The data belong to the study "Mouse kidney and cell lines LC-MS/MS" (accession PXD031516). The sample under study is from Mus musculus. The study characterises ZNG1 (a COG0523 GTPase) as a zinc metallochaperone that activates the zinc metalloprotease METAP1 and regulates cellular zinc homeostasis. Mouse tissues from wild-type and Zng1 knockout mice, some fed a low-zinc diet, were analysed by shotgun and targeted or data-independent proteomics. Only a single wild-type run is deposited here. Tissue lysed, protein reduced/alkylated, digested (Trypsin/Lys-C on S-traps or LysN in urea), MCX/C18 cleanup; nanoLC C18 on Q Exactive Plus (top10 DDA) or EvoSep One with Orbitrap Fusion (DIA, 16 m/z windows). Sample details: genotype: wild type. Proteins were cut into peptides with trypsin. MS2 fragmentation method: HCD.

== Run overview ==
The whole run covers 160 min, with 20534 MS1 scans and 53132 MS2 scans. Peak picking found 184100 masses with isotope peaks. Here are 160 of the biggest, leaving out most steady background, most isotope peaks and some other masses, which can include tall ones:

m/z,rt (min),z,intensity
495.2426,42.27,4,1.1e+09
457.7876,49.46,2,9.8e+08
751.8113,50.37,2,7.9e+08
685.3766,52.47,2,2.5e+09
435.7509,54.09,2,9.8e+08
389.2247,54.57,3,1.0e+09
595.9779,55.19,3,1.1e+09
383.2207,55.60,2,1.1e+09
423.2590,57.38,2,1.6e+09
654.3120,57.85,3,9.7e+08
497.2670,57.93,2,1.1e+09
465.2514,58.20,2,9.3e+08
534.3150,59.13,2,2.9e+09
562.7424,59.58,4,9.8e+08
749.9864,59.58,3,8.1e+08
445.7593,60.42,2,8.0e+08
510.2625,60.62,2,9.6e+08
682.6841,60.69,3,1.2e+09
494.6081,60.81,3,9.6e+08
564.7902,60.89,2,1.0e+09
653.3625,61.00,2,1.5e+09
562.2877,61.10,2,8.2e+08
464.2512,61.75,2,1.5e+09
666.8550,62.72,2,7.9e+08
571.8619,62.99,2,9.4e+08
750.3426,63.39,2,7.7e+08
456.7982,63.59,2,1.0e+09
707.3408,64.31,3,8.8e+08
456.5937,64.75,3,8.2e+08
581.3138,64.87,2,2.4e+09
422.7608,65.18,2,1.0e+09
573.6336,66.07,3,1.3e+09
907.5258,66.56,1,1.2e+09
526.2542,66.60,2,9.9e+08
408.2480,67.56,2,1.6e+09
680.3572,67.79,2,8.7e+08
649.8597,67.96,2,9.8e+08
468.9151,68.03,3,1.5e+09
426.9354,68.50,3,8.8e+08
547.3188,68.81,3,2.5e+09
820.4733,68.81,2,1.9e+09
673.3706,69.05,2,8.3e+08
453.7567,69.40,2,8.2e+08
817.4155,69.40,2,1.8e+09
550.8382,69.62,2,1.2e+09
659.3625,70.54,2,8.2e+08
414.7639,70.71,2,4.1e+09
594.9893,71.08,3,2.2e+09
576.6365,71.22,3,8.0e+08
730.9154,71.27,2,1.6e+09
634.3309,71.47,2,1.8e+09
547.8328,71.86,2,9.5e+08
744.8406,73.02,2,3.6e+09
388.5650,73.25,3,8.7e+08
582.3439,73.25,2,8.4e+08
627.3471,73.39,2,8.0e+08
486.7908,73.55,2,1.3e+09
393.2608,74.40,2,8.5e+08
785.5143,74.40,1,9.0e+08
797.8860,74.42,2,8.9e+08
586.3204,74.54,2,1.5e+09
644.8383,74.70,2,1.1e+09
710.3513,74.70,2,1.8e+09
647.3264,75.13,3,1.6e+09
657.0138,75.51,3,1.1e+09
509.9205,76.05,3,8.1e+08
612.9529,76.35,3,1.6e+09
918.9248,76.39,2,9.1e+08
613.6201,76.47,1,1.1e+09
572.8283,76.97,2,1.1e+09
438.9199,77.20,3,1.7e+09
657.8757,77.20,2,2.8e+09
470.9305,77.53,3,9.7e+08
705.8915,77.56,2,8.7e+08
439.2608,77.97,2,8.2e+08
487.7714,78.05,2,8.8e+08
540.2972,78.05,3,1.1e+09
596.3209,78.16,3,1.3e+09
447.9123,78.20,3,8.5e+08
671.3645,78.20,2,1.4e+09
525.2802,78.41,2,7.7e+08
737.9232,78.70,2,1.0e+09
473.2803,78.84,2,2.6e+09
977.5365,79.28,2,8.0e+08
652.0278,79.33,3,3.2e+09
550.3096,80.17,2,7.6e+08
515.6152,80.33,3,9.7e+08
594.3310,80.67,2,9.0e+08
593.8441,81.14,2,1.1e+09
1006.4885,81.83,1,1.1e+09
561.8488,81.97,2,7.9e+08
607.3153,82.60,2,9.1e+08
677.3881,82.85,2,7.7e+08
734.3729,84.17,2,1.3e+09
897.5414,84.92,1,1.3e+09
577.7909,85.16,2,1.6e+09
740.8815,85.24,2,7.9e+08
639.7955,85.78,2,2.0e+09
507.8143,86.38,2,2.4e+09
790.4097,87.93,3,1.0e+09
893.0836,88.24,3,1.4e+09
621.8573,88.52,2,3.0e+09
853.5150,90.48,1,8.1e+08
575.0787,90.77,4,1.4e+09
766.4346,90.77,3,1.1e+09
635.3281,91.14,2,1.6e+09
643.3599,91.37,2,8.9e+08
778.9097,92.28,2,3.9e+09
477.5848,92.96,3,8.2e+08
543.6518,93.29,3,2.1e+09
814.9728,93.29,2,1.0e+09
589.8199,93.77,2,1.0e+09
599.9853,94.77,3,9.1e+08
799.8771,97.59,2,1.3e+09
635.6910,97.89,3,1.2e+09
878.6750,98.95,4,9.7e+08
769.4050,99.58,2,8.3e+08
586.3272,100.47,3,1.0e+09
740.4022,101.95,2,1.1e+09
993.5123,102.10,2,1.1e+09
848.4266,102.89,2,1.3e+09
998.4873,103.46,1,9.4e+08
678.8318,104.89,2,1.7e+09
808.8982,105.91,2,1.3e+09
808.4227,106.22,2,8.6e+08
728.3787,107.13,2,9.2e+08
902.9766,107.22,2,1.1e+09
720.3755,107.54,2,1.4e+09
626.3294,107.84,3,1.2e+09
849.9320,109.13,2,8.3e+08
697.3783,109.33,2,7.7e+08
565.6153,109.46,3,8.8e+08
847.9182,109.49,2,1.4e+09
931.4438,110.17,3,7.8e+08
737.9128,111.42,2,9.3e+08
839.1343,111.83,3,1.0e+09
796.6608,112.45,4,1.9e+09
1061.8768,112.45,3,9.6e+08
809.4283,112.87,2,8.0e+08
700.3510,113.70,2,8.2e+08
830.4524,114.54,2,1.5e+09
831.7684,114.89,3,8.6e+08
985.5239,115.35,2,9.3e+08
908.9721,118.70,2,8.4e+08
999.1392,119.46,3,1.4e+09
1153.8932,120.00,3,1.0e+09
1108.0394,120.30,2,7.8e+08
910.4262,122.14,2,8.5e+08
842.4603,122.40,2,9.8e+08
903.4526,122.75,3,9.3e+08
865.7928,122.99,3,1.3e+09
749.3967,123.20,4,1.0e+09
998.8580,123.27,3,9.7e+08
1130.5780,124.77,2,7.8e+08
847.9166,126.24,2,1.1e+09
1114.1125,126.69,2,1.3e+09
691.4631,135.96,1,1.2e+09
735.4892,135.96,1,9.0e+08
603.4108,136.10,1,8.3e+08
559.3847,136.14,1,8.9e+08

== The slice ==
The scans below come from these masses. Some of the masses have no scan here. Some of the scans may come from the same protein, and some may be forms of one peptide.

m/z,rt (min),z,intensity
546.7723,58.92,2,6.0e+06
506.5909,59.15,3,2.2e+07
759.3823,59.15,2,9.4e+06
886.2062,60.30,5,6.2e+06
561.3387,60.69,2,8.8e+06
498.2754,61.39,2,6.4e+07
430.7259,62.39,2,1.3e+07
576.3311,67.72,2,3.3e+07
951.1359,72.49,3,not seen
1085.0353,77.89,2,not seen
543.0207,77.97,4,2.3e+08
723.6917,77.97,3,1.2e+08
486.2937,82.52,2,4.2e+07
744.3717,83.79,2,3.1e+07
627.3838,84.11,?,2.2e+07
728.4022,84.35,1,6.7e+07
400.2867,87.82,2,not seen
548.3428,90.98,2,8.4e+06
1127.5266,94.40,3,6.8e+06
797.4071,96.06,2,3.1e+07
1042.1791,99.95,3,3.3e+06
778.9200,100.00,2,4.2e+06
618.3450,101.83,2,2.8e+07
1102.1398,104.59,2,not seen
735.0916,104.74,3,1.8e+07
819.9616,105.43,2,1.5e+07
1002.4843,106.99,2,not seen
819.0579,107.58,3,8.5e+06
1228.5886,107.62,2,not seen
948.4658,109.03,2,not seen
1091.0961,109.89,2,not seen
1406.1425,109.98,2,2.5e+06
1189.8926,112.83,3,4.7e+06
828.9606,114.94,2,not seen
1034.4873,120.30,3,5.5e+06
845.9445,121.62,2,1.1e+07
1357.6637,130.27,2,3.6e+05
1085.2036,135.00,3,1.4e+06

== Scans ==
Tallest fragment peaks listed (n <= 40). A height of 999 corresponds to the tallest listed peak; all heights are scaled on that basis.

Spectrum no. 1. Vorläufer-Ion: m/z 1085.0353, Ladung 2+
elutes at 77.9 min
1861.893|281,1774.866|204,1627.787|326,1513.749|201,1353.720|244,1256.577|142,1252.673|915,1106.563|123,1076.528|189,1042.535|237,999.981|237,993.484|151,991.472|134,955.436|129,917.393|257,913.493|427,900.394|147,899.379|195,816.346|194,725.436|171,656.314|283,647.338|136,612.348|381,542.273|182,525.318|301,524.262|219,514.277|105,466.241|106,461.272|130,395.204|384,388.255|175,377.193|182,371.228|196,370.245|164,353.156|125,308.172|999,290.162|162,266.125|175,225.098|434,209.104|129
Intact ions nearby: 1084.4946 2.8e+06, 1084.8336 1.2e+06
Peak labels:
y(3): 388.255
y(4): 525.318
y(5): 612.348
y(6): 725.436
y(8): 913.493
y(9): 1042.535
y(11): 1252.673
y(12): 1353.720
y(13): 1513.749
y(14): 1627.787
y(15): 1774.866
y(16): 1861.893
y(17)++: 999.981
b(3): 308.172
b(4): 395.204
b(5): 542.273
b(6): 656.314
b(7): 816.346
b(8): 917.393
b(11): 1256.577
b(17)++: 955.436
y(3)-H2O: 370.245
y(3)-NH3: 371.228
y(17)-NH3++: 991.472
b(3)-H2O: 290.162
b(4)-H2O: 377.193
b(5)-H2O: 524.262
b(8)-H2O: 899.379
a(5): 514.277
p-NH3++: 1076.528
AH internal: 209.104
HS internal: 225.098
HQ internal: 266.125
SHQ internal: 353.156
LSHQ internal: 466.241
Candidates, best first: {"VAHSFNC(cam)TPIEGMLSHQLK": 0.99}
Protein: Proliferation-associated protein 2G4 (Pa2g4, P50580)

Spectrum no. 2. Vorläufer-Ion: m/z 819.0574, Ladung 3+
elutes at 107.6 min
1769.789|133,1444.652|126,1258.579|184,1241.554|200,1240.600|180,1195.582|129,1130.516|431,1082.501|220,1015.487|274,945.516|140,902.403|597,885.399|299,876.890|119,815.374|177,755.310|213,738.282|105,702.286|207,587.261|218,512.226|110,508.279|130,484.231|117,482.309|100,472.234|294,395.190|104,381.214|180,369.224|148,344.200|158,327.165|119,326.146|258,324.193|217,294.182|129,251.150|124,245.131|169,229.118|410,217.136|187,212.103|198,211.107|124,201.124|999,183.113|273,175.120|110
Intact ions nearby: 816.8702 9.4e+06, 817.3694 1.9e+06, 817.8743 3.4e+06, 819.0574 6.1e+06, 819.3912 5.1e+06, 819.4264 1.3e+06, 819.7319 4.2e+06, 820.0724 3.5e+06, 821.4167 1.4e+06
Peak labels:
y(4): 472.234
y(5): 587.261
y(6): 702.286
y(7): 815.374
y(8): 902.403
y(9): 1015.487
y(10): 1130.516
y(11): 1258.579
y(12): 1444.652
y(15): 1769.789
y(15)++: 885.399
b(2): 229.118
y(11)-NH3: 1241.554
y(15)-NH3++: 876.890
b(2)-H2O: 211.107
b(3)-H2O: 324.193
b(4)-H2O: 381.214
a(2): 201.124
PN internal: 212.103
PNN internal: 326.146
PNNW internal: 512.226
PNNWQD internal: 755.310
Candidates, best first: {"EVLGSSLPNNWQDISLDDGHMK": 0.99}
Protein: Large ribosomal subunit protein mL50 (Mrpl50, Q8VDT9)

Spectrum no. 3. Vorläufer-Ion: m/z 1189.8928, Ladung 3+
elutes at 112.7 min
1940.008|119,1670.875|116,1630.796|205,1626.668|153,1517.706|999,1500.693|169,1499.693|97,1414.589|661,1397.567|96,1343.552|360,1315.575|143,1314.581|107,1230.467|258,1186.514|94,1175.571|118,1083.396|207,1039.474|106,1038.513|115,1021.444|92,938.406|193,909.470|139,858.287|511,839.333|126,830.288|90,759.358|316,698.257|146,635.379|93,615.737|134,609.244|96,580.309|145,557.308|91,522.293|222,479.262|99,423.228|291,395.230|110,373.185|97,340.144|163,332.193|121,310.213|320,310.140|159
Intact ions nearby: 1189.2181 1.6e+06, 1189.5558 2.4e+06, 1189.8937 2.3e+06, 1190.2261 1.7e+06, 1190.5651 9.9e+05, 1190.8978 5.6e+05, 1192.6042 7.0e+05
Peak labels:
y(3): 332.193
y(4): 479.262
y(5): 580.309
y(8): 909.470
y(9): 1038.513
y(10): 1175.571
y(13): 1517.706
y(13)++: 759.358
y(14): 1630.796
y(17): 1940.008
b(3): 340.144
b(6): 698.257
b(7): 858.287
b(9): 1083.396
b(10): 1230.467
b(10)++: 615.737
b(11): 1343.552
b(12): 1414.589
b(14): 1626.668
y(13)-H2O: 1499.693
y(13)-NH3: 1500.693
b(12)-NH3: 1397.567
a(7): 830.288
PDP internal: 310.140
PLV internal: 310.213
PQF internal: 373.185
PDPLV internal: 522.293
PQFLA internal: 557.308
PMNHE internal: 609.244
PDPLVI internal: 635.379
Candidates, best first: {"AHMEDNC(cam)PQFLAPDPLVIPMNHETEVTFQGK as its M+2 isotope": 0.99}
Protein: Plexin-B2 (Plxnb2, B2RXS4)

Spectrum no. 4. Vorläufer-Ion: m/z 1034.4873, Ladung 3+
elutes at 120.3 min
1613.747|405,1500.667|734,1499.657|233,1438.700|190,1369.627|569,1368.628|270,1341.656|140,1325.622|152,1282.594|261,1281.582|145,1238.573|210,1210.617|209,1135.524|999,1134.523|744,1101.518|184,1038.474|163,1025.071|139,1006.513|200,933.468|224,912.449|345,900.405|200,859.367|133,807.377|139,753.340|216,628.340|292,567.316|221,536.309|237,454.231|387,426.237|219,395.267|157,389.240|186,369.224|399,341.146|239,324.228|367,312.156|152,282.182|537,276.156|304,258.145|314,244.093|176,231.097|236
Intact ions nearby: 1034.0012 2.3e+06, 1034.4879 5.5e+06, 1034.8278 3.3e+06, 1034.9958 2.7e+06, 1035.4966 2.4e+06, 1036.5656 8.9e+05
Peak labels:
y(2): 276.156
y(3): 389.240
y(4): 536.309
y(8): 1006.513
y(10): 1210.617
y(11): 1341.656
y(21)++: 1238.573
b(2): 231.097
y(2)-H2O: 258.145
y(15)-H2O++: 912.449
PIA internal: 282.182
PIAL internal: 395.267
Candidates, best first: {"TEPIALASTMEDKEQDMGFQDNLFLEK as its M+1 isotope": 0.90}
Protein: Nuclear factor NF-kappa-B p105 subunit (Nfkb1, P25799)

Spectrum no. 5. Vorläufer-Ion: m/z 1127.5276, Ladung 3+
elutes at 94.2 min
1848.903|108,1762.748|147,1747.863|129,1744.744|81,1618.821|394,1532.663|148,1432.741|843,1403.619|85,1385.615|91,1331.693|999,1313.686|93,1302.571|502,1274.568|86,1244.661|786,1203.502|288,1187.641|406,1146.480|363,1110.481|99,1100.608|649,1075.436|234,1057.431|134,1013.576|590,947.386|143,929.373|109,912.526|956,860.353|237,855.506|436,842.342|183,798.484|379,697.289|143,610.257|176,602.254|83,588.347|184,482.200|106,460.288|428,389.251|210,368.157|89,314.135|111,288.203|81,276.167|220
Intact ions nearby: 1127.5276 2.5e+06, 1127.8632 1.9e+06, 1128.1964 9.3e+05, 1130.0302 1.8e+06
Peak labels:
y(2): 276.167
y(3): 389.251
y(4): 460.288
y(5): 588.347
y(7): 798.484
y(8): 855.506
y(9): 912.526
y(10): 1013.576
y(11): 1100.608
y(12): 1187.641
y(13): 1244.661
y(14): 1331.693
y(15): 1432.741
y(16): 1618.821
y(17): 1747.863
y(18): 1848.903
b(3): 368.157
b(4): 482.200
b(5): 610.257
b(6): 697.289
b(7): 860.353
b(8): 947.386
b(9): 1075.436
b(10): 1146.480
b(11): 1203.502
b(11)++: 602.254
b(12): 1302.571
b(13): 1403.619
b(14): 1532.663
b(16): 1762.748
y(14)-H2O: 1313.686
b(7)-H2O: 842.342
b(8)-H2O: 929.373
b(9)-H2O: 1057.431
b(13)-H2O: 1385.615
b(16)-H2O: 1744.744
Candidates, best first: {"TEHNQSYSQAGVTETEWTSGSSTGGPLQALTR": 0.99}
Protein: Lamina-associated polypeptide 2, isoforms beta/delta/epsilon/gamma (Tmpo, Q61029)

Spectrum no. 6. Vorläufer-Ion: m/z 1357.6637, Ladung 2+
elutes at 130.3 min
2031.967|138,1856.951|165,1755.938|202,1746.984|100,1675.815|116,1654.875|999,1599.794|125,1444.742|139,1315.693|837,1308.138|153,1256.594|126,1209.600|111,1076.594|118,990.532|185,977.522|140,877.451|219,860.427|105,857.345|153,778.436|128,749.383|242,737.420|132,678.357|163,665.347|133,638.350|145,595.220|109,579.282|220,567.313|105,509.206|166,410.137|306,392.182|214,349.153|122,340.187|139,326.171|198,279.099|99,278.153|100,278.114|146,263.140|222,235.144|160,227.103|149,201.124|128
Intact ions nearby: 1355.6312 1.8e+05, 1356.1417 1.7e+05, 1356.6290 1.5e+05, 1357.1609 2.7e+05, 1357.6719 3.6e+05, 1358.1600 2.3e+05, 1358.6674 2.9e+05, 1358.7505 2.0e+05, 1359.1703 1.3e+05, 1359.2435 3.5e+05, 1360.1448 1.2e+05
Peak labels:
y(2): 278.153
y(5): 579.282
y(6): 678.357
y(7): 749.383
y(8): 877.451
y(9): 990.532
y(12): 1315.693
y(13): 1444.742
y(15): 1654.875
y(16): 1755.938
y(17): 1856.951
b(2): 263.140
b(4): 509.206
b(7): 857.345
y(8)-NH3: 860.427
a(2): 235.144
VT internal: 201.124
EP internal: 227.103
YN internal: 278.114
DY internal: 279.099
PEV internal: 326.171
PLE internal: 340.187
YNA internal: 349.153
YMD internal: 410.137
PEVIQ internal: 567.313
PEVIQA internal: 638.350
PLEPEV internal: 665.347
Candidates, best first: {"VYMDYNATTPLEPEVIQAVTEAMK as its M+1 isotope": 0.99}
Protein: Selenocysteine lyase (Scly, Q9JLI6)

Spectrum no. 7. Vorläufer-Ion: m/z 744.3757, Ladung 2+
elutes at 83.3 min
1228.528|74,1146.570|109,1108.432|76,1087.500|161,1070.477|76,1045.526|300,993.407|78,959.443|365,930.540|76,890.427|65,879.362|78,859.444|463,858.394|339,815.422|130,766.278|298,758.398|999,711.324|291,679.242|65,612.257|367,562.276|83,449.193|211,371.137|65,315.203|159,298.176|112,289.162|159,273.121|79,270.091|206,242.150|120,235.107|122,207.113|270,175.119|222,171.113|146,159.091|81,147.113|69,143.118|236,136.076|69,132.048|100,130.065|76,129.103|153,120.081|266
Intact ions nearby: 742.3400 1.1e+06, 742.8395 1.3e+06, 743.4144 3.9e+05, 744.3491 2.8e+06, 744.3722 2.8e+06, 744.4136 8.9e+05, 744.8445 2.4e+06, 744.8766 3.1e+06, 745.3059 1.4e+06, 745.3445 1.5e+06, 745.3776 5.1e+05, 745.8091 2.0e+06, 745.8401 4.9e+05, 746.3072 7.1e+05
Peak labels:
y(1): 175.119
y(4): 562.276
y(6): 758.398
y(7): 859.444
y(8): 1045.526
y(9): 1146.570
b(2): 171.113
a(2): 143.118
GNT internal: 273.121
TPV internal: 298.176
immonium W: 159.091
Candidates, best first: {"GLGNTWTPVC(cam)NIR": 0.99}
Protein: WD repeat and HMG-box DNA-binding protein 1 (Wdhd1, P59328)

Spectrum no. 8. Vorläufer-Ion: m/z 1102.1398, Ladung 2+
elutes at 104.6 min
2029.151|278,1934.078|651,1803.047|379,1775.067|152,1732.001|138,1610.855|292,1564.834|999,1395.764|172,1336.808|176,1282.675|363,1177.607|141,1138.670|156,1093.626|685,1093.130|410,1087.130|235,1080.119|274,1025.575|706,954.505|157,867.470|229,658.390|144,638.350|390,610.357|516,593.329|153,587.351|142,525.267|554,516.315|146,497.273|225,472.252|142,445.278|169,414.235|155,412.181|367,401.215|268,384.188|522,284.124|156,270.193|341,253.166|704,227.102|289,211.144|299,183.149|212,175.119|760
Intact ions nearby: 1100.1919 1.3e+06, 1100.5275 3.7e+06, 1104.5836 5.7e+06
Peak labels:
y(1): 175.119
y(3): 401.215
y(4): 472.252
y(8): 867.470
y(9): 954.505
y(13): 1282.675
y(14): 1395.764
y(16): 1610.855
y(19): 1934.078
b(2): 270.193
b(13): 1336.808
b(17): 1732.001
b(18): 1803.047
b(20): 2029.151
y(3)-NH3: 384.188
b(2)-NH3: 253.166
a(18): 1775.067
p-H2O++: 1093.130
p-NH3++: 1093.626
PL-CO internal: 183.149
PL internal: 211.144
PE internal: 227.102
Candidates, best first: {"LRPLLSQLGGTLSPNLAAPER": 0.90}
Protein: Rho guanine nucleotide exchange factor 1 (Arhgef1, Q61210)

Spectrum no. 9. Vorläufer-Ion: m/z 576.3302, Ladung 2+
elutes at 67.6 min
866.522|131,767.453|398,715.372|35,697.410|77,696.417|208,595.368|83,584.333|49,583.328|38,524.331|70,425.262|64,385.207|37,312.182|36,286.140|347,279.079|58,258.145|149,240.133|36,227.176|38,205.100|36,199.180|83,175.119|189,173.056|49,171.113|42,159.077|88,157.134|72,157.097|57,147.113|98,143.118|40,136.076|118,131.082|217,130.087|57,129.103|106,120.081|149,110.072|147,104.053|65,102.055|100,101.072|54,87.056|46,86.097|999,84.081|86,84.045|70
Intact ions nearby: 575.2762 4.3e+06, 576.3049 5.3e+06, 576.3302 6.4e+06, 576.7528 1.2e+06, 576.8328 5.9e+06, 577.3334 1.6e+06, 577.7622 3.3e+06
Peak labels:
y(1): 175.119
y(2): 312.182
y(3): 425.262
y(4): 524.331
y(5): 595.368
y(6): 696.417
y(7): 767.453
y(8): 866.522
b(2): 173.056
b(3): 286.140
b(4): 385.207
a(3): 258.145
GL-CO internal: 143.118
GL internal: 171.113
immonium L/I: 86.097
immonium H: 110.072
Candidates, best first: {"DGLVATAVLHR": 0.99}
Protein: Plexin-B2 (Plxnb2, B2RXS4)

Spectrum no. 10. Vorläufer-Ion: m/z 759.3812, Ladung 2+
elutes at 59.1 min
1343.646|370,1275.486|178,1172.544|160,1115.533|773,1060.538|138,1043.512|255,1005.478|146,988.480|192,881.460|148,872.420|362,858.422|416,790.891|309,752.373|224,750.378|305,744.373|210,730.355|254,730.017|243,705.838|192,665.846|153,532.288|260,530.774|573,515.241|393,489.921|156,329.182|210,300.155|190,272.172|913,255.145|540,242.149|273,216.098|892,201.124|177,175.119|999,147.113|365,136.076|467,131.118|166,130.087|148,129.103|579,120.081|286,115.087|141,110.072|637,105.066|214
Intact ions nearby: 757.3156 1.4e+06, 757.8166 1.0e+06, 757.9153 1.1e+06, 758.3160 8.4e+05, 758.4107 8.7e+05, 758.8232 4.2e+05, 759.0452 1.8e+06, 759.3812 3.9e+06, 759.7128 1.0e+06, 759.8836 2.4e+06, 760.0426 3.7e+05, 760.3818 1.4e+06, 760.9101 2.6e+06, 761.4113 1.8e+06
Peak labels:
y(1): 175.119
y(9): 1060.538
y(9)++: 530.774
b(2): 216.098
b(3): 329.182
b(5): 515.241
b(12): 1343.646
y(7)-H2O: 872.420
y(9)-NH3: 1043.512
p-H2O++: 750.378
LEG internal: 300.155
Candidates, best first: {"SQLEGLEESVRDR": 0.90}
Protein: Plexin-B2 (Plxnb2, B2RXS4)

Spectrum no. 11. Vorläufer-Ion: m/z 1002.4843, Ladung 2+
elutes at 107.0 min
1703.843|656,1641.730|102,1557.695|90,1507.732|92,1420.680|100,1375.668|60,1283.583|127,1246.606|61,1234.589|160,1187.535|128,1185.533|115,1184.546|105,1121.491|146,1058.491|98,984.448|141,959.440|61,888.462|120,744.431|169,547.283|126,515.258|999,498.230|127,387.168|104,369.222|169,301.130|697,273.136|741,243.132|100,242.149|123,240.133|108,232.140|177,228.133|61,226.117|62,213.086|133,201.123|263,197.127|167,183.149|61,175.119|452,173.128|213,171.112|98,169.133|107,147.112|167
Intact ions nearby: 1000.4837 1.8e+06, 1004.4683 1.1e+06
Peak labels:
y(1): 175.119
y(4): 515.258
y(10): 1234.589
y(12): 1420.680
y(13): 1507.732
y(15): 1703.843
b(2): 301.130
y(4)-NH3: 498.230
a(2): 273.136
PV-CO internal: 169.133
PV internal: 197.127
DP internal: 213.086
PQ internal: 226.117
Candidates, best first: {"HYPVSSVIFC(cam)ALDPQDR": 0.90}
Protein: Tensin-3 (Tns3, Q5SSZ5)

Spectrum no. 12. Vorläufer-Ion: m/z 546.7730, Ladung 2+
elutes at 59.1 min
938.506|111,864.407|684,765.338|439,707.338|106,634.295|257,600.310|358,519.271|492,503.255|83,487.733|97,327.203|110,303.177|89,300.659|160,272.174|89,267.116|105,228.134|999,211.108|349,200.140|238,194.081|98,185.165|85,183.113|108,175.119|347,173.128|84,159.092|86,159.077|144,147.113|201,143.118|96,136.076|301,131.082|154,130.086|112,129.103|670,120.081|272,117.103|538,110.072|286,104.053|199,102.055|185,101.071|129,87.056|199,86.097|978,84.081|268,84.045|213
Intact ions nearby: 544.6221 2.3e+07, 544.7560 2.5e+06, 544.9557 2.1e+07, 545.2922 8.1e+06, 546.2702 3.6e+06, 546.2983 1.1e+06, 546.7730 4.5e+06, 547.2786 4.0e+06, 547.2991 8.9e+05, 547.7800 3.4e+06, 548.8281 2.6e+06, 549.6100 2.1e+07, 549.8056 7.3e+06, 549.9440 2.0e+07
Peak labels:
y(1): 175.119
y(4): 519.271
y(5): 634.295
y(6): 765.338
y(7): 864.407
b(2): 228.134
b(3): 327.203
y(8)-H2O++: 487.733
b(2)-NH3: 211.108
a(2): 200.140
immonium Q-NH3: 84.045
immonium L/I: 86.097
immonium Q: 101.071
immonium M: 104.053
Candidates, best first: {"VQVMDAC(cam)LR as its M+1 isotope": 0.90}

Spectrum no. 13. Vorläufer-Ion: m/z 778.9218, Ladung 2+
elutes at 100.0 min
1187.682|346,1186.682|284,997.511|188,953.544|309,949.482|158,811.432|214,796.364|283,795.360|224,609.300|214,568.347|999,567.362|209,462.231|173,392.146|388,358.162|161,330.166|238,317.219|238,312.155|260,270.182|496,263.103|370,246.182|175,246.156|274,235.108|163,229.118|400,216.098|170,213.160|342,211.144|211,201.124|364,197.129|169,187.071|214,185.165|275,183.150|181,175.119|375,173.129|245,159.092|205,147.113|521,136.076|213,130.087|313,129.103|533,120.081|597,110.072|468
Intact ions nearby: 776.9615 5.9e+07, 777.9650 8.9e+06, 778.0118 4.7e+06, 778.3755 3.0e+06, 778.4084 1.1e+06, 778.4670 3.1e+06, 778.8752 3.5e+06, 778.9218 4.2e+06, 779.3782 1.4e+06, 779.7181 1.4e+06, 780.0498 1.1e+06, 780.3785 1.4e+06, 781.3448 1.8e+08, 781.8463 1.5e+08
Peak labels:
y(1): 147.113
y(5): 568.347
y(9): 953.544
b(2): 263.103
b(3): 392.146
y(1)-H2O: 129.103
y(1)-NH3: 130.087
a(2): 235.108
DEL internal: 358.162
immonium F: 120.081
Candidates, best first: {"FDELVASNLPPNLK": 0.90}
Protein: Large ribosomal subunit protein mL50 (Mrpl50, Q8VDT9)

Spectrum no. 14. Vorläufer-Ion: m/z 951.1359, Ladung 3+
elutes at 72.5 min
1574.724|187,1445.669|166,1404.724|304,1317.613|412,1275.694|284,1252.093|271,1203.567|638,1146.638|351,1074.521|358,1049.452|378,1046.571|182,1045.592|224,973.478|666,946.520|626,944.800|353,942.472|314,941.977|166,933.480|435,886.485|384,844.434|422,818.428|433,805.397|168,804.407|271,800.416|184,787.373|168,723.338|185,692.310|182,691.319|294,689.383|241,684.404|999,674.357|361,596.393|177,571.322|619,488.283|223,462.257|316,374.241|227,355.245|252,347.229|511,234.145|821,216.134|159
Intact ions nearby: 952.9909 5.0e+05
Peak labels:
y(2): 234.145
y(3): 347.229
y(4): 462.257
y(6): 689.383
y(7): 818.428
y(8): 946.520
y(9): 1045.592
y(10): 1146.638
y(12): 1404.724
b(3): 355.245
b(5): 571.322
b(6): 684.404
b(7): 844.434
b(8): 973.478
b(9): 1074.521
b(10): 1203.567
b(11): 1317.613
b(12): 1445.669
b(12)++: 723.338
b(13): 1574.724
b(21)++: 1252.093
y(2)-H2O: 216.134
y(7)-H2O: 800.416
Candidates, best first: {"RVVSEIC(cam)ETENQEETVKENLDLSK as its M+2 isotope": 0.99}
Protein: WD repeat and HMG-box DNA-binding protein 1 (Wdhd1, P59328)

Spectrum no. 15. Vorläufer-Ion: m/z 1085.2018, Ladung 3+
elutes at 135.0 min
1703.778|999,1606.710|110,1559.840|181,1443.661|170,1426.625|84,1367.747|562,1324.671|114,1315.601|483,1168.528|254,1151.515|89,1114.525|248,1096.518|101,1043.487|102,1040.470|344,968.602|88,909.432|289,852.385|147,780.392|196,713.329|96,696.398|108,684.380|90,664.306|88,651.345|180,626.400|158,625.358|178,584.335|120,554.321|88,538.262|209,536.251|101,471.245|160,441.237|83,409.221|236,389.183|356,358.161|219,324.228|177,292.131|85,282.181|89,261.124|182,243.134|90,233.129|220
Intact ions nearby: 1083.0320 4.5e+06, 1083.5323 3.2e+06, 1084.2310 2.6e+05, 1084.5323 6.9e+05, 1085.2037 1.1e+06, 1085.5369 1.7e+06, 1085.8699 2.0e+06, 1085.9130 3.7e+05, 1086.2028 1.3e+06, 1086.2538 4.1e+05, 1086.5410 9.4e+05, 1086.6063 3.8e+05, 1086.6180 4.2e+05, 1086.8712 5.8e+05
Peak labels:
y(3): 409.221
y(4): 538.262
y(5): 651.345
y(6): 780.392
y(7): 909.432
y(8): 1040.470
y(9): 1168.528
y(10): 1315.601
y(11): 1443.661
y(12): 1606.710
y(13): 1703.778
y(13)++: 852.385
b(2): 243.134
b(3): 358.161
b(4): 471.245
b(5): 584.335
b(10): 1043.487
b(11): 1114.525
b(13): 1324.671
y(4)-NH3++: 261.124
y(9)-NH3: 1151.515
y(11)-NH3: 1426.625
y(11)-H2O++: 713.329
b(11)-H2O: 1096.518
API internal: 282.181
YQ internal: 292.131
PIL internal: 324.228
PYQ internal: 389.183
PYQF internal: 536.251
PYQFQ internal: 664.306
Candidates, best first: {"IEDLLSGEGEAPILLPYQFQMEEIESFR": 0.99}
Protein: Probable ATP-dependent RNA helicase DDX56 (Ddx56, Q9D0R4)

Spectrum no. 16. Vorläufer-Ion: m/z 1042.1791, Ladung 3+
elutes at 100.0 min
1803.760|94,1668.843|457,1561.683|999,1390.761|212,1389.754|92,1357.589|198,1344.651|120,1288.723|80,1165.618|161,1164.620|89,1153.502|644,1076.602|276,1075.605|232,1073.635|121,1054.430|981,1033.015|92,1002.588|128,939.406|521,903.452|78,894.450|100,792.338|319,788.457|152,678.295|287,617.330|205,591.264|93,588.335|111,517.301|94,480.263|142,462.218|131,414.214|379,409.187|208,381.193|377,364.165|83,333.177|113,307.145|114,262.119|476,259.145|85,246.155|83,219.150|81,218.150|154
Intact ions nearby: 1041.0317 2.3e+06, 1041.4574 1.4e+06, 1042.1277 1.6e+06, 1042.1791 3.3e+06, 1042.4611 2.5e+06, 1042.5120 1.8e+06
Peak labels: nothing assigned
Candidates, best first: no reliable match

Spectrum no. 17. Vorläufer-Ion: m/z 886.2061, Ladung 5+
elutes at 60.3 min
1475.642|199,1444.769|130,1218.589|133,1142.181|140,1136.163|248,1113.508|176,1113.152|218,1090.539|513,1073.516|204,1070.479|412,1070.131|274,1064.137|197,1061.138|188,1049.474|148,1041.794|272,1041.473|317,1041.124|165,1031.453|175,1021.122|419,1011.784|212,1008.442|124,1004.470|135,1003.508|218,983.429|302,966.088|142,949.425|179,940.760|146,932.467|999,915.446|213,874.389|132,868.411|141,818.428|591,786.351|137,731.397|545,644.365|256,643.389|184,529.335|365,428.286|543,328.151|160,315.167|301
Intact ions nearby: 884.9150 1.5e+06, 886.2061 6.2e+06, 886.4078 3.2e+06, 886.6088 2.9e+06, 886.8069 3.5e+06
Peak labels:
y(4): 428.286
y(5): 529.335
y(6): 644.365
y(7): 731.397
y(8): 818.428
y(9): 932.467
y(10): 1003.508
y(11): 1090.539
y(12): 1218.589
b(3): 315.167
b(26)+++: 983.429
b(27)+++: 1021.122
b(28)+++: 1070.131
y(9)-NH3: 915.446
y(11)-NH3: 1073.516
Candidates, best first: {"SQVEDAEDREDTVSEEKPESHNHGQNLFQSANSSDTPALK as its M+1 isotope": 0.80}
Protein: WD repeat and HMG-box DNA-binding protein 1 (Wdhd1, P59328), if the peptide is right

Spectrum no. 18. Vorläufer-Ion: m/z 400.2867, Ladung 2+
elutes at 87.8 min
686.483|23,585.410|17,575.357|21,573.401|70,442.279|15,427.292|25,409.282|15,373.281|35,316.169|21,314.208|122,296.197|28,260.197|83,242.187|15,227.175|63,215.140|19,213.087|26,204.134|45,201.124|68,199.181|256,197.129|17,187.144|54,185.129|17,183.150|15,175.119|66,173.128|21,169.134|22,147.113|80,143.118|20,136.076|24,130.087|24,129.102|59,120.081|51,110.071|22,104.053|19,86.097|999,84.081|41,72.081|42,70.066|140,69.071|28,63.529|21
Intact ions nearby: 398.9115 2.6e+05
Peak labels:
y(1): 147.113
y(2): 260.197
y(3): 373.281
y(5): 573.401
y(6): 686.483
b(2): 227.175
b(3): 314.208
b(4): 427.292
y(1)-H2O: 129.102
y(1)-NH3: 130.087
y(2)-H2O: 242.187
b(3)-H2O: 296.197
b(4)-H2O: 409.282
a(2): 199.181
LS-CO internal: 173.128
LS internal: 201.124
immonium K-NH3: 84.081
immonium L/I: 86.097
Candidates, best first: {"ILSILLK": 0.65, "ILSLLIK": 0.25}
These differ only by I and L, which have the same mass.
Protein: Nuclear factor NF-kappa-B p105 subunit (Nfkb1, P25799) (or a close relative)

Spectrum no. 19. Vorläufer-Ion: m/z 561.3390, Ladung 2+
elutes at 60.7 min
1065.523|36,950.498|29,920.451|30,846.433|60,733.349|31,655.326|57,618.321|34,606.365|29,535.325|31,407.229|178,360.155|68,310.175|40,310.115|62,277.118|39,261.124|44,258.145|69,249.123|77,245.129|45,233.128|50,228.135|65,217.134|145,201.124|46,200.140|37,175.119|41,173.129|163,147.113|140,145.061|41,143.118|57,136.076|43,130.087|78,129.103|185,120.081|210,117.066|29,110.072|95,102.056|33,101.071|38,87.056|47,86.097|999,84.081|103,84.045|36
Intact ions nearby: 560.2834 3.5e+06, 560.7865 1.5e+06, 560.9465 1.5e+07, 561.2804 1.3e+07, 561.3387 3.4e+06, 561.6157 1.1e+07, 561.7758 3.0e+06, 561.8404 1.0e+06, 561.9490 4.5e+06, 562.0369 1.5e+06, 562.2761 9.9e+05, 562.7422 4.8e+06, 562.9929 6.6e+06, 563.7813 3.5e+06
Peak labels:
y(1): 147.113
b(3): 310.115
y(1)-H2O: 129.103
y(1)-NH3: 130.087
y(2)-H2O: 200.140
y(2)-NH3: 201.124
a(2): 145.061
immonium K-NH3: 84.081
immonium L/I: 86.097
immonium H: 110.072
Candidates, best first: {"GDHVIGIVIAK": 0.60}
Protein: Exosome complex component RRP40 (Exosc3, Q7TQK4), if the peptide is right

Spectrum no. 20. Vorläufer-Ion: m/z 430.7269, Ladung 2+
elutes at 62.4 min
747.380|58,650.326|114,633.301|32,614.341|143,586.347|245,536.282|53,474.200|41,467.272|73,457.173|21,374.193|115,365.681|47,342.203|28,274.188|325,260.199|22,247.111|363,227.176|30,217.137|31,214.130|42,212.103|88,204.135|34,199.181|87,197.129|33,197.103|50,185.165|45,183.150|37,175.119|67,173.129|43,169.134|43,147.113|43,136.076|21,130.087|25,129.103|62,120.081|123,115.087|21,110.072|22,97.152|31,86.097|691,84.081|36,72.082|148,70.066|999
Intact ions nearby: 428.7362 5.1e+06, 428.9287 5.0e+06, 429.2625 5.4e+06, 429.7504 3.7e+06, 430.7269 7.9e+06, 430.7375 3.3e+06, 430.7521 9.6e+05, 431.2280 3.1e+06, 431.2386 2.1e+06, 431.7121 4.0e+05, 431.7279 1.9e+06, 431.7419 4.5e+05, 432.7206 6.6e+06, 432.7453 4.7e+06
Peak labels: nothing assigned
Candidates, best first: unassigned

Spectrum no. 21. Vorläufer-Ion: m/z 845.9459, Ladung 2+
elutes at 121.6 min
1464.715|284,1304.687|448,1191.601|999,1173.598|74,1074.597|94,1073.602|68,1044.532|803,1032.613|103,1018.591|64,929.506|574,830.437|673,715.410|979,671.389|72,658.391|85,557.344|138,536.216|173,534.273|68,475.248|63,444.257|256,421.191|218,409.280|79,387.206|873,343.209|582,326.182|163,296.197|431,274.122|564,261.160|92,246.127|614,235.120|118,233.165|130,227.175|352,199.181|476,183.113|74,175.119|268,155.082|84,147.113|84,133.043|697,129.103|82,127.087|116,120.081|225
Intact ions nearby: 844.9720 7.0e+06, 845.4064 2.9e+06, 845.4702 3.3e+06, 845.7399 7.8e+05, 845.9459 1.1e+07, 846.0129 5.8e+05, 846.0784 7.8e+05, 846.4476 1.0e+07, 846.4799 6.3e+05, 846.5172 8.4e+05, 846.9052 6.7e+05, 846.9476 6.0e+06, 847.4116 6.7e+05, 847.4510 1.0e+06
Peak labels:
y(1): 175.119
y(3): 343.209
y(4): 444.257
y(5): 557.344
y(6): 658.391
y(7): 715.410
y(8): 830.437
y(9): 929.506
y(10): 1044.532
y(11): 1191.601
y(12): 1304.687
y(13): 1464.715
b(2): 227.175
b(3): 387.206
y(3)-NH3: 326.182
y(11)-H2O: 1173.598
a(2): 199.181
LF-CO internal: 233.165
LC(cam)-CO internal: 246.127
LF internal: 261.160
LC(cam) internal: 274.122
C(cam)LF internal: 421.191
LC(cam)LF internal: 534.273
C(cam)LFD internal: 536.216
immonium F: 120.081
immonium C(cam): 133.043
Candidates, best first: {"ILC(cam)LFDVDGTLTPAR": 0.99}
Protein: Phosphomannomutase 1 (Pmm1, O35621)

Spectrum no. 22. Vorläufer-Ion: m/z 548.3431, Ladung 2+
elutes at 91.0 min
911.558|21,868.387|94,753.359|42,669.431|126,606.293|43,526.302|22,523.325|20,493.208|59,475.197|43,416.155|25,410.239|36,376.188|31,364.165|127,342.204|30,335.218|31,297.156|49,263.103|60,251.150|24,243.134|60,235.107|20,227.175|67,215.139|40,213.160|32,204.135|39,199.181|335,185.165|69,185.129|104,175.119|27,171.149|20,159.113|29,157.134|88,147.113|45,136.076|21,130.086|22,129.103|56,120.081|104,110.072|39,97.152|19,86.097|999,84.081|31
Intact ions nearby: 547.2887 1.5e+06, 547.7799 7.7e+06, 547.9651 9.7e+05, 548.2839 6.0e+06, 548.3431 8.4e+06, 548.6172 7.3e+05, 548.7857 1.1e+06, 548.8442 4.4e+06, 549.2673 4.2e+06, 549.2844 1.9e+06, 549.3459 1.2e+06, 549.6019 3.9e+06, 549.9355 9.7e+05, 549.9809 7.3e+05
Peak labels:
y(1): 147.113
y(6): 669.431
y(6)++: 335.218
y(8): 911.558
b(2): 185.129
y(1)-H2O: 129.103
y(1)-NH3: 130.086
a(2): 157.134
LL-CO internal: 199.181
IE-CO internal: 215.139
LL internal: 227.175
IE internal: 243.134
PAQ internal: 297.156
PAQL internal: 410.239
PAQLL internal: 523.325
immonium K-NH3: 84.081
immonium L/I: 86.097
Candidates, best first: {"IAIEPAQLLK": 0.90}
Protein: Tensin-3 (Tns3, Q5SSZ5)

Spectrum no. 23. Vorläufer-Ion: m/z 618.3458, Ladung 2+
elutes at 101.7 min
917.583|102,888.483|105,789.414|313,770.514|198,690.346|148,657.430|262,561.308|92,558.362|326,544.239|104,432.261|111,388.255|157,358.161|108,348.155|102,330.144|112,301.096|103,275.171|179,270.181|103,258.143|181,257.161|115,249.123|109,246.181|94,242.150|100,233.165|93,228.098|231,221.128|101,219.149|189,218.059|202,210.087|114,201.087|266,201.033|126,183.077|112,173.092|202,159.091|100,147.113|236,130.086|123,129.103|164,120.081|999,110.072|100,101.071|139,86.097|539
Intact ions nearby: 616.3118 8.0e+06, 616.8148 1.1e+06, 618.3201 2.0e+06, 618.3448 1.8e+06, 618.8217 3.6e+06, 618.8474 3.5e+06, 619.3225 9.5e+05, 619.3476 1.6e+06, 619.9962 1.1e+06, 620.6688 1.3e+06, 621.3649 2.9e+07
Peak labels:
y(1): 147.113
y(2): 275.171
y(3): 388.255
y(5): 558.362
y(6): 657.430
y(7): 770.514
y(8): 917.583
b(2): 218.059
y(1)-H2O: 129.103
y(1)-NH3: 130.086
y(2)-H2O: 257.161
y(2)-NH3: 258.143
b(3)-H2O: 301.096
TF-CO internal: 221.128
IQ internal: 242.150
TF internal: 249.123
LVG internal: 270.181
immonium L/I: 86.097
immonium Q: 101.071
immonium F: 120.081
Candidates, best first: {"GC(cam)TFLVGLIQK": 0.99}
Protein: Calpain-2 catalytic subunit (Capn2, O08529)
Apparently also in the isolation window: EAFVVEEWVK (2+, m/z 618.32): b(2) 201.087, y(2) 246.181, b(3) 348.155, y(3) 432.261, y(5) 690.346, y(6) 789.414, y(7) 888.483

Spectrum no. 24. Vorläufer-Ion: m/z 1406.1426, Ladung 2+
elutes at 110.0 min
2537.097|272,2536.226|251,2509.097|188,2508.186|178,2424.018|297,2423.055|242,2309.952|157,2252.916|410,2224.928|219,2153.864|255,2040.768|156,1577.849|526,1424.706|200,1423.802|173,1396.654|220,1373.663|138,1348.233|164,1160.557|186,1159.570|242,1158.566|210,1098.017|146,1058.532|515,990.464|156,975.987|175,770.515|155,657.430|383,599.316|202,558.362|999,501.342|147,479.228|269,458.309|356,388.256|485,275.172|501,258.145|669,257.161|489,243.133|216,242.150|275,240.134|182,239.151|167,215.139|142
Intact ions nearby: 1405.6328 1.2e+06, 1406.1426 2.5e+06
Peak labels:
y(2): 275.172
y(3): 388.256
y(4): 501.342
y(5): 558.362
y(6): 657.430
y(7): 770.515
y(14): 1577.849
y(17)++: 975.987
y(19)++: 1098.017
b(2): 243.133
b(17): 2040.768
b(18): 2153.864
b(19): 2252.916
b(20): 2309.952
y(2)-H2O: 257.161
y(2)-NH3: 258.145
a(2): 215.139
a(19): 2224.928
IQ internal: 242.150
Candidates, best first: {"LEEEDEDEEDGERGC(cam)TFLVGLIQK as its M+1 isotope": 0.90}
Protein: Calpain-2 catalytic subunit (Capn2, O08529)

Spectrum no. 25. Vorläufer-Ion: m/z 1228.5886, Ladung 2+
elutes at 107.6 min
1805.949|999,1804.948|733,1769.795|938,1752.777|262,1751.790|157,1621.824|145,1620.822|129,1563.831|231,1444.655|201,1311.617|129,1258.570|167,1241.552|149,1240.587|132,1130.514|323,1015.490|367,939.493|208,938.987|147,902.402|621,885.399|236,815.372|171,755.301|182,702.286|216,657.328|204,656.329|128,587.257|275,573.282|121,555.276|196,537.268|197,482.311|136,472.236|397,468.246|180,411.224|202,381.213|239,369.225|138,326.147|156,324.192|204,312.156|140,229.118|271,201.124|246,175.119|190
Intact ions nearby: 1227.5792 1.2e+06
Peak labels:
y(4): 472.236
y(5): 587.257
y(6): 702.286
y(7): 815.372
y(8): 902.402
y(9): 1015.490
y(10): 1130.514
y(11): 1258.570
y(12): 1444.655
y(15): 1769.795
y(15)++: 885.399
b(2): 229.118
b(6): 573.282
y(11)-NH3: 1241.552
y(15)-H2O: 1751.790
y(15)-NH3: 1752.777
b(3)-H2O: 324.192
b(4)-H2O: 381.213
b(5)-H2O: 468.246
b(6)-H2O: 555.276
a(2): 201.124
PNN internal: 326.147
Candidates, best first: {"EVLGSSLPNNWQDISLDDGHMK as its M+1 isotope": 0.99}
Protein: Large ribosomal subunit protein mL50 (Mrpl50, Q8VDT9)

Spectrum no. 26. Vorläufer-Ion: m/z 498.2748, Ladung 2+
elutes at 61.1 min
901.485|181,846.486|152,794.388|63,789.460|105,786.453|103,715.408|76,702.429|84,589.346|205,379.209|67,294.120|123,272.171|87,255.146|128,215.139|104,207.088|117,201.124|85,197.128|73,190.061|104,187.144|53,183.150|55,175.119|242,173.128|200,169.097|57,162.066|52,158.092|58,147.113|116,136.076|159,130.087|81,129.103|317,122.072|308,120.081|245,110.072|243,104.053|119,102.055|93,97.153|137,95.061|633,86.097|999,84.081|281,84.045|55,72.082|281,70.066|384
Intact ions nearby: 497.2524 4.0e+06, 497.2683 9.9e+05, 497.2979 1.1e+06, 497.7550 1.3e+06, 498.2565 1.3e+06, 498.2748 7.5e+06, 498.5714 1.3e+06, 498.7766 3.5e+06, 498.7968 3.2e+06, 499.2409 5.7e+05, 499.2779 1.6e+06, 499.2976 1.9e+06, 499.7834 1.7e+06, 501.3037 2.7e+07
Peak labels:
y(1): 175.119
y(2): 272.171
b(2): 201.124
y(1)-NH3: 158.092
y(2)-NH3: 255.146
a(2): 173.128
immonium P: 70.066
immonium L/I: 86.097
immonium H: 110.072
Candidates, best first: {"SLLC(cam)HLPR": 0.90}
Protein: Probable ATP-dependent RNA helicase DDX56 (Ddx56, Q9D0R4)

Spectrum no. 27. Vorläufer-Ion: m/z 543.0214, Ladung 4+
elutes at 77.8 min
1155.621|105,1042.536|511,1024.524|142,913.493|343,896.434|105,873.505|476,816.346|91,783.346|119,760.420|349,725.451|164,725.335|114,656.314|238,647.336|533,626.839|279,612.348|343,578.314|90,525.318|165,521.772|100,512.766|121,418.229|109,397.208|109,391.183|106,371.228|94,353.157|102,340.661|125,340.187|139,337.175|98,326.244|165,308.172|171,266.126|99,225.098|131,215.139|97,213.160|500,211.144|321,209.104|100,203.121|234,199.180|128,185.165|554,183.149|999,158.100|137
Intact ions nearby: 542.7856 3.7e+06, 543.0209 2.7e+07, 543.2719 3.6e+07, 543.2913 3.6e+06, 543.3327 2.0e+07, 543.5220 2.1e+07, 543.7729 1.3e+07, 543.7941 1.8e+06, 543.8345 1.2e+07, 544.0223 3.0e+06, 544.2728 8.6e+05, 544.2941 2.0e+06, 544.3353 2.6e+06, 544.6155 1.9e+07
The same neutral mass as scan 1, in a different charge state and at about the same time. The peaks in common include that scan's b(3), b(6), b(7), y(4), y(5), y(8) and y(9).
Peak labels:
y(4): 525.318
y(5): 612.348
y(8): 913.493
y(9): 1042.536
y(9)++: 521.772
y(10): 1155.621
y(10)++: 578.314
y(11)++: 626.839
y(11)+++: 418.229
b(3): 308.172
b(6): 656.314
b(7): 816.346
y(3)-NH3: 371.228
y(9)-H2O: 1024.524
y(9)-H2O++: 512.766
PIE internal: 340.187
SHQ internal: 353.157
PIEG internal: 397.208
Candidates, best first: {"VAHSFNC(cam)TPIEGMLSHQLK": 0.99}
Protein: Proliferation-associated protein 2G4 (Pa2g4, P50580)
Apparently also in the isolation window: LVLLGESAVGK (2+, m/z 543.33): b(2) 213.160, b(3) 326.244, y(7) 647.336, y(8) 760.420, y(9) 873.505

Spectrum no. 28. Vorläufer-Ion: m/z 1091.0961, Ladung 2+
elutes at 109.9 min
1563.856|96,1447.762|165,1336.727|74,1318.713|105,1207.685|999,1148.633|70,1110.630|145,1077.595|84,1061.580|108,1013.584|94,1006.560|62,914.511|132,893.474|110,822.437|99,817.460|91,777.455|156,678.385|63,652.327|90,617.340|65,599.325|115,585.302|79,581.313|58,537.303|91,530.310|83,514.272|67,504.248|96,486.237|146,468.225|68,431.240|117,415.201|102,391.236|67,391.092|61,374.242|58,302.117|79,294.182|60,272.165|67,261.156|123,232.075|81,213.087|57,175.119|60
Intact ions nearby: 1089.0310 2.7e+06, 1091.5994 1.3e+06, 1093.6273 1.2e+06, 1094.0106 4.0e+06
Peak labels:
y(2): 294.182
y(3): 431.240
y(4): 530.310
y(7): 817.460
y(9): 1013.584
y(10): 1110.630
y(11): 1207.685
y(12): 1336.727
y(14): 1563.856
b(5): 504.248
b(6): 617.340
y(12)-H2O: 1318.713
y(13)-NH3: 1447.762
b(5)-H2O: 486.237
b(6)-H2O: 599.325
PPPV internal: 391.236
Candidates, best first: {"ALSMTLVQEPPPVSTVVHFK as its M+1 isotope": 0.99}
Protein: Tensin-3 (Tns3, Q5SSZ5)

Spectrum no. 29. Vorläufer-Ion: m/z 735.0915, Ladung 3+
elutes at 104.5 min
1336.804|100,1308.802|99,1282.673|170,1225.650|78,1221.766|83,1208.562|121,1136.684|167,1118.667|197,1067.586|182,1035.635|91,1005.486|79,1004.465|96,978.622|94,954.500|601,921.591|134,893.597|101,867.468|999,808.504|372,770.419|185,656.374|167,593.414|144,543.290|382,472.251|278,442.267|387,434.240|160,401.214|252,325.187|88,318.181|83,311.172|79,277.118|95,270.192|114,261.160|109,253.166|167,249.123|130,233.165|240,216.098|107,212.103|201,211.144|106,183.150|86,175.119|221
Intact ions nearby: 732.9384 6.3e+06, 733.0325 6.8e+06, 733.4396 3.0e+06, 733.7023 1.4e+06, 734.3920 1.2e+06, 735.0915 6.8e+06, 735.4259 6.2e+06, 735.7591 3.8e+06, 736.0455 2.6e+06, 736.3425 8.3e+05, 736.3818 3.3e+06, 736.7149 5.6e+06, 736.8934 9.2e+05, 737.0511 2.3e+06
Same neutral mass as scan 8, at another charge and at about the same time. Recurring here: scan 8's b(2), b(13), y(1), y(3), y(4), y(8), y(9) and y(13).
Peak labels:
y(1): 175.119
y(3): 401.214
y(4): 472.251
y(5): 543.290
y(6): 656.374
y(7): 770.419
y(8): 867.468
y(8)++: 434.240
y(9): 954.500
y(10): 1067.586
y(12): 1225.650
y(13): 1282.673
b(2): 270.192
b(5): 593.414
b(7): 808.504
b(8): 921.591
b(9): 978.622
b(10): 1035.635
b(11): 1136.684
b(13): 1336.804
b(2)-NH3: 253.166
b(11)-H2O: 1118.667
a(8): 893.597
a(13): 1308.802
PL-CO internal: 183.150
PL internal: 211.144
PN internal: 212.103
SQ internal: 216.098
PNL internal: 325.187
LLSQ internal: 442.267
Candidates, best first: {"LRPLLSQLGGTLSPNLAAPER": 0.99}
Protein: Rho guanine nucleotide exchange factor 1 (Arhgef1, Q61210)

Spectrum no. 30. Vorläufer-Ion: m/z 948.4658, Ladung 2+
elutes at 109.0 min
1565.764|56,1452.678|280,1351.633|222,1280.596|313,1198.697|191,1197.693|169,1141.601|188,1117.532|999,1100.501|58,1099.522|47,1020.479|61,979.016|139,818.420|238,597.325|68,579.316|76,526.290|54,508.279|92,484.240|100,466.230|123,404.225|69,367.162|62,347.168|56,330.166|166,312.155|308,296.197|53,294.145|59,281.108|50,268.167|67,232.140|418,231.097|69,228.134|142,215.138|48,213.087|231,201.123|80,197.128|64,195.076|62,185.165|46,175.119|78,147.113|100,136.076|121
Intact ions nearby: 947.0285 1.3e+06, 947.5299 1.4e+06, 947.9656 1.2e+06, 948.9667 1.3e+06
Peak labels:
y(1): 175.119
y(2): 232.140
y(3): 347.168
y(7): 818.420
y(9): 1020.479
y(10): 1117.532
y(11): 1280.596
y(12): 1351.633
y(13): 1452.678
y(14): 1565.764
b(2): 231.097
b(3): 330.166
y(10)-H2O: 1099.522
y(10)-NH3: 1100.501
b(2)-H2O: 213.087
b(3)-H2O: 312.155
b(5)-H2O: 526.290
b(6)-H2O: 597.325
IT-H2O internal: 197.128
TV internal: 201.123
IT internal: 215.138
LN internal: 228.134
immonium Y: 136.076
Candidates, best first: {"ETVITAYPSDLNMIDGR as its M+1 isotope": 0.99}
Protein: Tensin-3 (Tns3, Q5SSZ5)

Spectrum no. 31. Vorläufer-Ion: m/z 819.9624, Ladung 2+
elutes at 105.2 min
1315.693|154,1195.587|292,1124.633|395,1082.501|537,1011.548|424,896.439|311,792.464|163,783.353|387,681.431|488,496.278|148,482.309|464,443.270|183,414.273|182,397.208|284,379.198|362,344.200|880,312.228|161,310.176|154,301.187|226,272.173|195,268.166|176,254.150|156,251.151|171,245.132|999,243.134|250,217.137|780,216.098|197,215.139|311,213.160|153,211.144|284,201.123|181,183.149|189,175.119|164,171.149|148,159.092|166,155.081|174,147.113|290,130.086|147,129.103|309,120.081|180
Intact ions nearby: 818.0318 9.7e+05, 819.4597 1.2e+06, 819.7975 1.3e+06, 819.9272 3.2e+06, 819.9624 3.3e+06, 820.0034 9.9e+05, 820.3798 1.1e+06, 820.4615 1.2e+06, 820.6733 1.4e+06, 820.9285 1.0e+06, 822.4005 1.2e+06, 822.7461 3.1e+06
Peak labels:
y(1): 147.113
y(3): 301.187
y(4): 414.273
y(7): 681.431
y(10): 1011.548
y(11): 1124.633
b(2): 243.134
y(1)-H2O: 129.103
y(1)-NH3: 130.086
y(8)-NH3: 792.464
b(4)-H2O: 397.208
b(5)-H2O: 496.278
a(2): 215.139
PGL internal: 268.166
Candidates, best first: {"ELATVLSDQPGLLGPK as its M+1 isotope": 0.90}
Apparently also in the isolation window: MIVVLGEIGGTEEYK (2+, m/z 819.43): b(2) 245.132, y(2) 310.176, b(3) 344.200, b(4) 443.270, y(7) 783.353, y(8) 896.439, y(10) 1082.501, y(11) 1195.587

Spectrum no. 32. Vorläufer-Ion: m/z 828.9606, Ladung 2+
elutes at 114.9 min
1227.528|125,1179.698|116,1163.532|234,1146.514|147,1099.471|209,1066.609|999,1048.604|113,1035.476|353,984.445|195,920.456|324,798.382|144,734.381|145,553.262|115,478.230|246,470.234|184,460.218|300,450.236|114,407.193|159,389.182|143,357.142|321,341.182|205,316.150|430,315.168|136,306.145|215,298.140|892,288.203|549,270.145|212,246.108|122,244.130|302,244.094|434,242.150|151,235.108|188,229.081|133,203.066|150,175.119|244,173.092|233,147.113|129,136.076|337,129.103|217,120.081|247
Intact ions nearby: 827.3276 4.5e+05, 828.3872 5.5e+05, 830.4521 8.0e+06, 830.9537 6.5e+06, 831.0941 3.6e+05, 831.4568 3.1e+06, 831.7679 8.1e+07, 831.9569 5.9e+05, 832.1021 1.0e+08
Peak labels:
y(1): 147.113
y(9): 1066.609
y(10): 1179.698
b(2): 173.092
b(3): 244.130
b(4): 407.193
b(5): 478.230
y(1)-H2O: 129.103
y(9)-H2O: 1048.604
b(4)-H2O: 389.182
b(5)-H2O: 460.218
a(5): 450.236
AAY internal: 306.145
immonium Y: 136.076
Candidates, best first: {"TAAYAIPMLQSLLHK": 0.90}
Protein: Probable ATP-dependent RNA helicase DDX56 (Ddx56, Q9D0R4)

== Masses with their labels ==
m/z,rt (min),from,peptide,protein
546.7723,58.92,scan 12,VQVMDAC(cam)LR as its M+1 isotope,-
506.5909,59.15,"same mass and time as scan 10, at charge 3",SQLEGLEESVRDR,Plxnb2
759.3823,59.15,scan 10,SQLEGLEESVRDR,Plxnb2
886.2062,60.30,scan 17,SQVEDAEDREDTVSEEKPESHNHGQNLFQSANSSDTPALK as its M+1 isotope (uncertain),"Wdhd1, if the peptide is right"
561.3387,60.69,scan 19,GDHVIGIVIAK (uncertain),"Exosc3, if the peptide is right"
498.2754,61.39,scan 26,SLLC(cam)HLPR,Ddx56
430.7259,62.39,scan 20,not assigned,-
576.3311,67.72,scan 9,DGLVATAVLHR,Plxnb2
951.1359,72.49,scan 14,RVVSEIC(cam)ETENQEETVKENLDLSK as its M+2 isotope,Wdhd1
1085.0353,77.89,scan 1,VAHSFNC(cam)TPIEGMLSHQLK,Pa2g4
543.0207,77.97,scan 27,VAHSFNC(cam)TPIEGMLSHQLK,Pa2g4
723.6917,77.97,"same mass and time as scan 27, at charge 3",VAHSFNC(cam)TPIEGMLSHQLK,Pa2g4
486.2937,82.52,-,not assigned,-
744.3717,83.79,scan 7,GLGNTWTPVC(cam)NIR,Wdhd1
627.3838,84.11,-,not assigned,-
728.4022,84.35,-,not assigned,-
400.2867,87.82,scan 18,ILSILLK (I or L uncertain),Nfkb1 (or a close relative)
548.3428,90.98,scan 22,IAIEPAQLLK,Tns3
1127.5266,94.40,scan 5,TEHNQSYSQAGVTETEWTSGSSTGGPLQALTR,Tmpo
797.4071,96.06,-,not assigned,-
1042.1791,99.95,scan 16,not assigned,-
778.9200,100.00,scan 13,FDELVASNLPPNLK,Mrpl50
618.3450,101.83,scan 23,GC(cam)TFLVGLIQK,Capn2
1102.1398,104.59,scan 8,LRPLLSQLGGTLSPNLAAPER,Arhgef1
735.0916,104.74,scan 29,LRPLLSQLGGTLSPNLAAPER,Arhgef1
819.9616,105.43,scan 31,ELATVLSDQPGLLGPK as its M+1 isotope,-
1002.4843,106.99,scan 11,HYPVSSVIFC(cam)ALDPQDR,Tns3
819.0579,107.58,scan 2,EVLGSSLPNNWQDISLDDGHMK,Mrpl50
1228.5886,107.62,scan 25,EVLGSSLPNNWQDISLDDGHMK as its M+1 isotope,Mrpl50
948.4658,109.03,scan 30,ETVITAYPSDLNMIDGR as its M+1 isotope,Tns3
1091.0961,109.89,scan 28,ALSMTLVQEPPPVSTVVHFK as its M+1 isotope,Tns3
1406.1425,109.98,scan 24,LEEEDEDEEDGERGC(cam)TFLVGLIQK as its M+1 isotope,Capn2
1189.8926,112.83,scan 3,AHMEDNC(cam)PQFLAPDPLVIPMNHETEVTFQGK as its M+2 isotope,Plxnb2
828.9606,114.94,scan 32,TAAYAIPMLQSLLHK,Ddx56
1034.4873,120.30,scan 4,TEPIALASTMEDKEQDMGFQDNLFLEK as its M+1 isotope,Nfkb1
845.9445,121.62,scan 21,ILC(cam)LFDVDGTLTPAR,Pmm1
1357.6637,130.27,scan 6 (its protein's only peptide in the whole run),VYMDYNATTPLEPEVIQAVTEAMK as its M+1 isotope,Scly (rests on one peptide)
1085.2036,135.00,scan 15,IEDLLSGEGEAPILLPYQFQMEEIESFR,Ddx56

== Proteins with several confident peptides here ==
- Scans 2, 13 and 25: 2 peptides of Large ribosomal subunit protein mL50 (Mrpl50, Q8VDT9). These scans cover residues 77-98 and 141-154 of its 159 residues.
- Scans 3, 9 and 10: 3 peptides of Plexin-B2 (Plxnb2, B2RXS4). These scans cover residues 379-389, 662-692 and 1240-1252 of its 1842 residues.
- Scans 4 and 18: 2 peptides of Nuclear factor NF-kappa-B p105 subunit (Nfkb1, P25799). These scans cover residues 474-500 and 626-632 of its 971 residues. 1 of the peptides could also come from a close relative.
- Scans 7 and 14: 2 peptides of WD repeat and HMG-box DNA-binding protein 1 (Wdhd1, P59328). These scans cover residues 646-658 and 1074-1097 of its 1117 residues. Scan 17 may belong here too.
- Scans 11, 22, 28 and 30: 4 peptides of Tensin-3 (Tns3, Q5SSZ5). These scans cover residues 228-237, 810-826, 1328-1347 and 1367-1383 of its 1440 residues.
- Scans 15, 26 and 32: 3 peptides of Probable ATP-dependent RNA helicase DDX56 (Ddx56, Q9D0R4). These scans cover residues 58-72, 182-189 and 400-427 of its 546 residues.
- Scans 23 and 24: 2 peptides of Calpain-2 catalytic subunit (Capn2, O08529). These scans cover residues 391-414 of its 700 residues.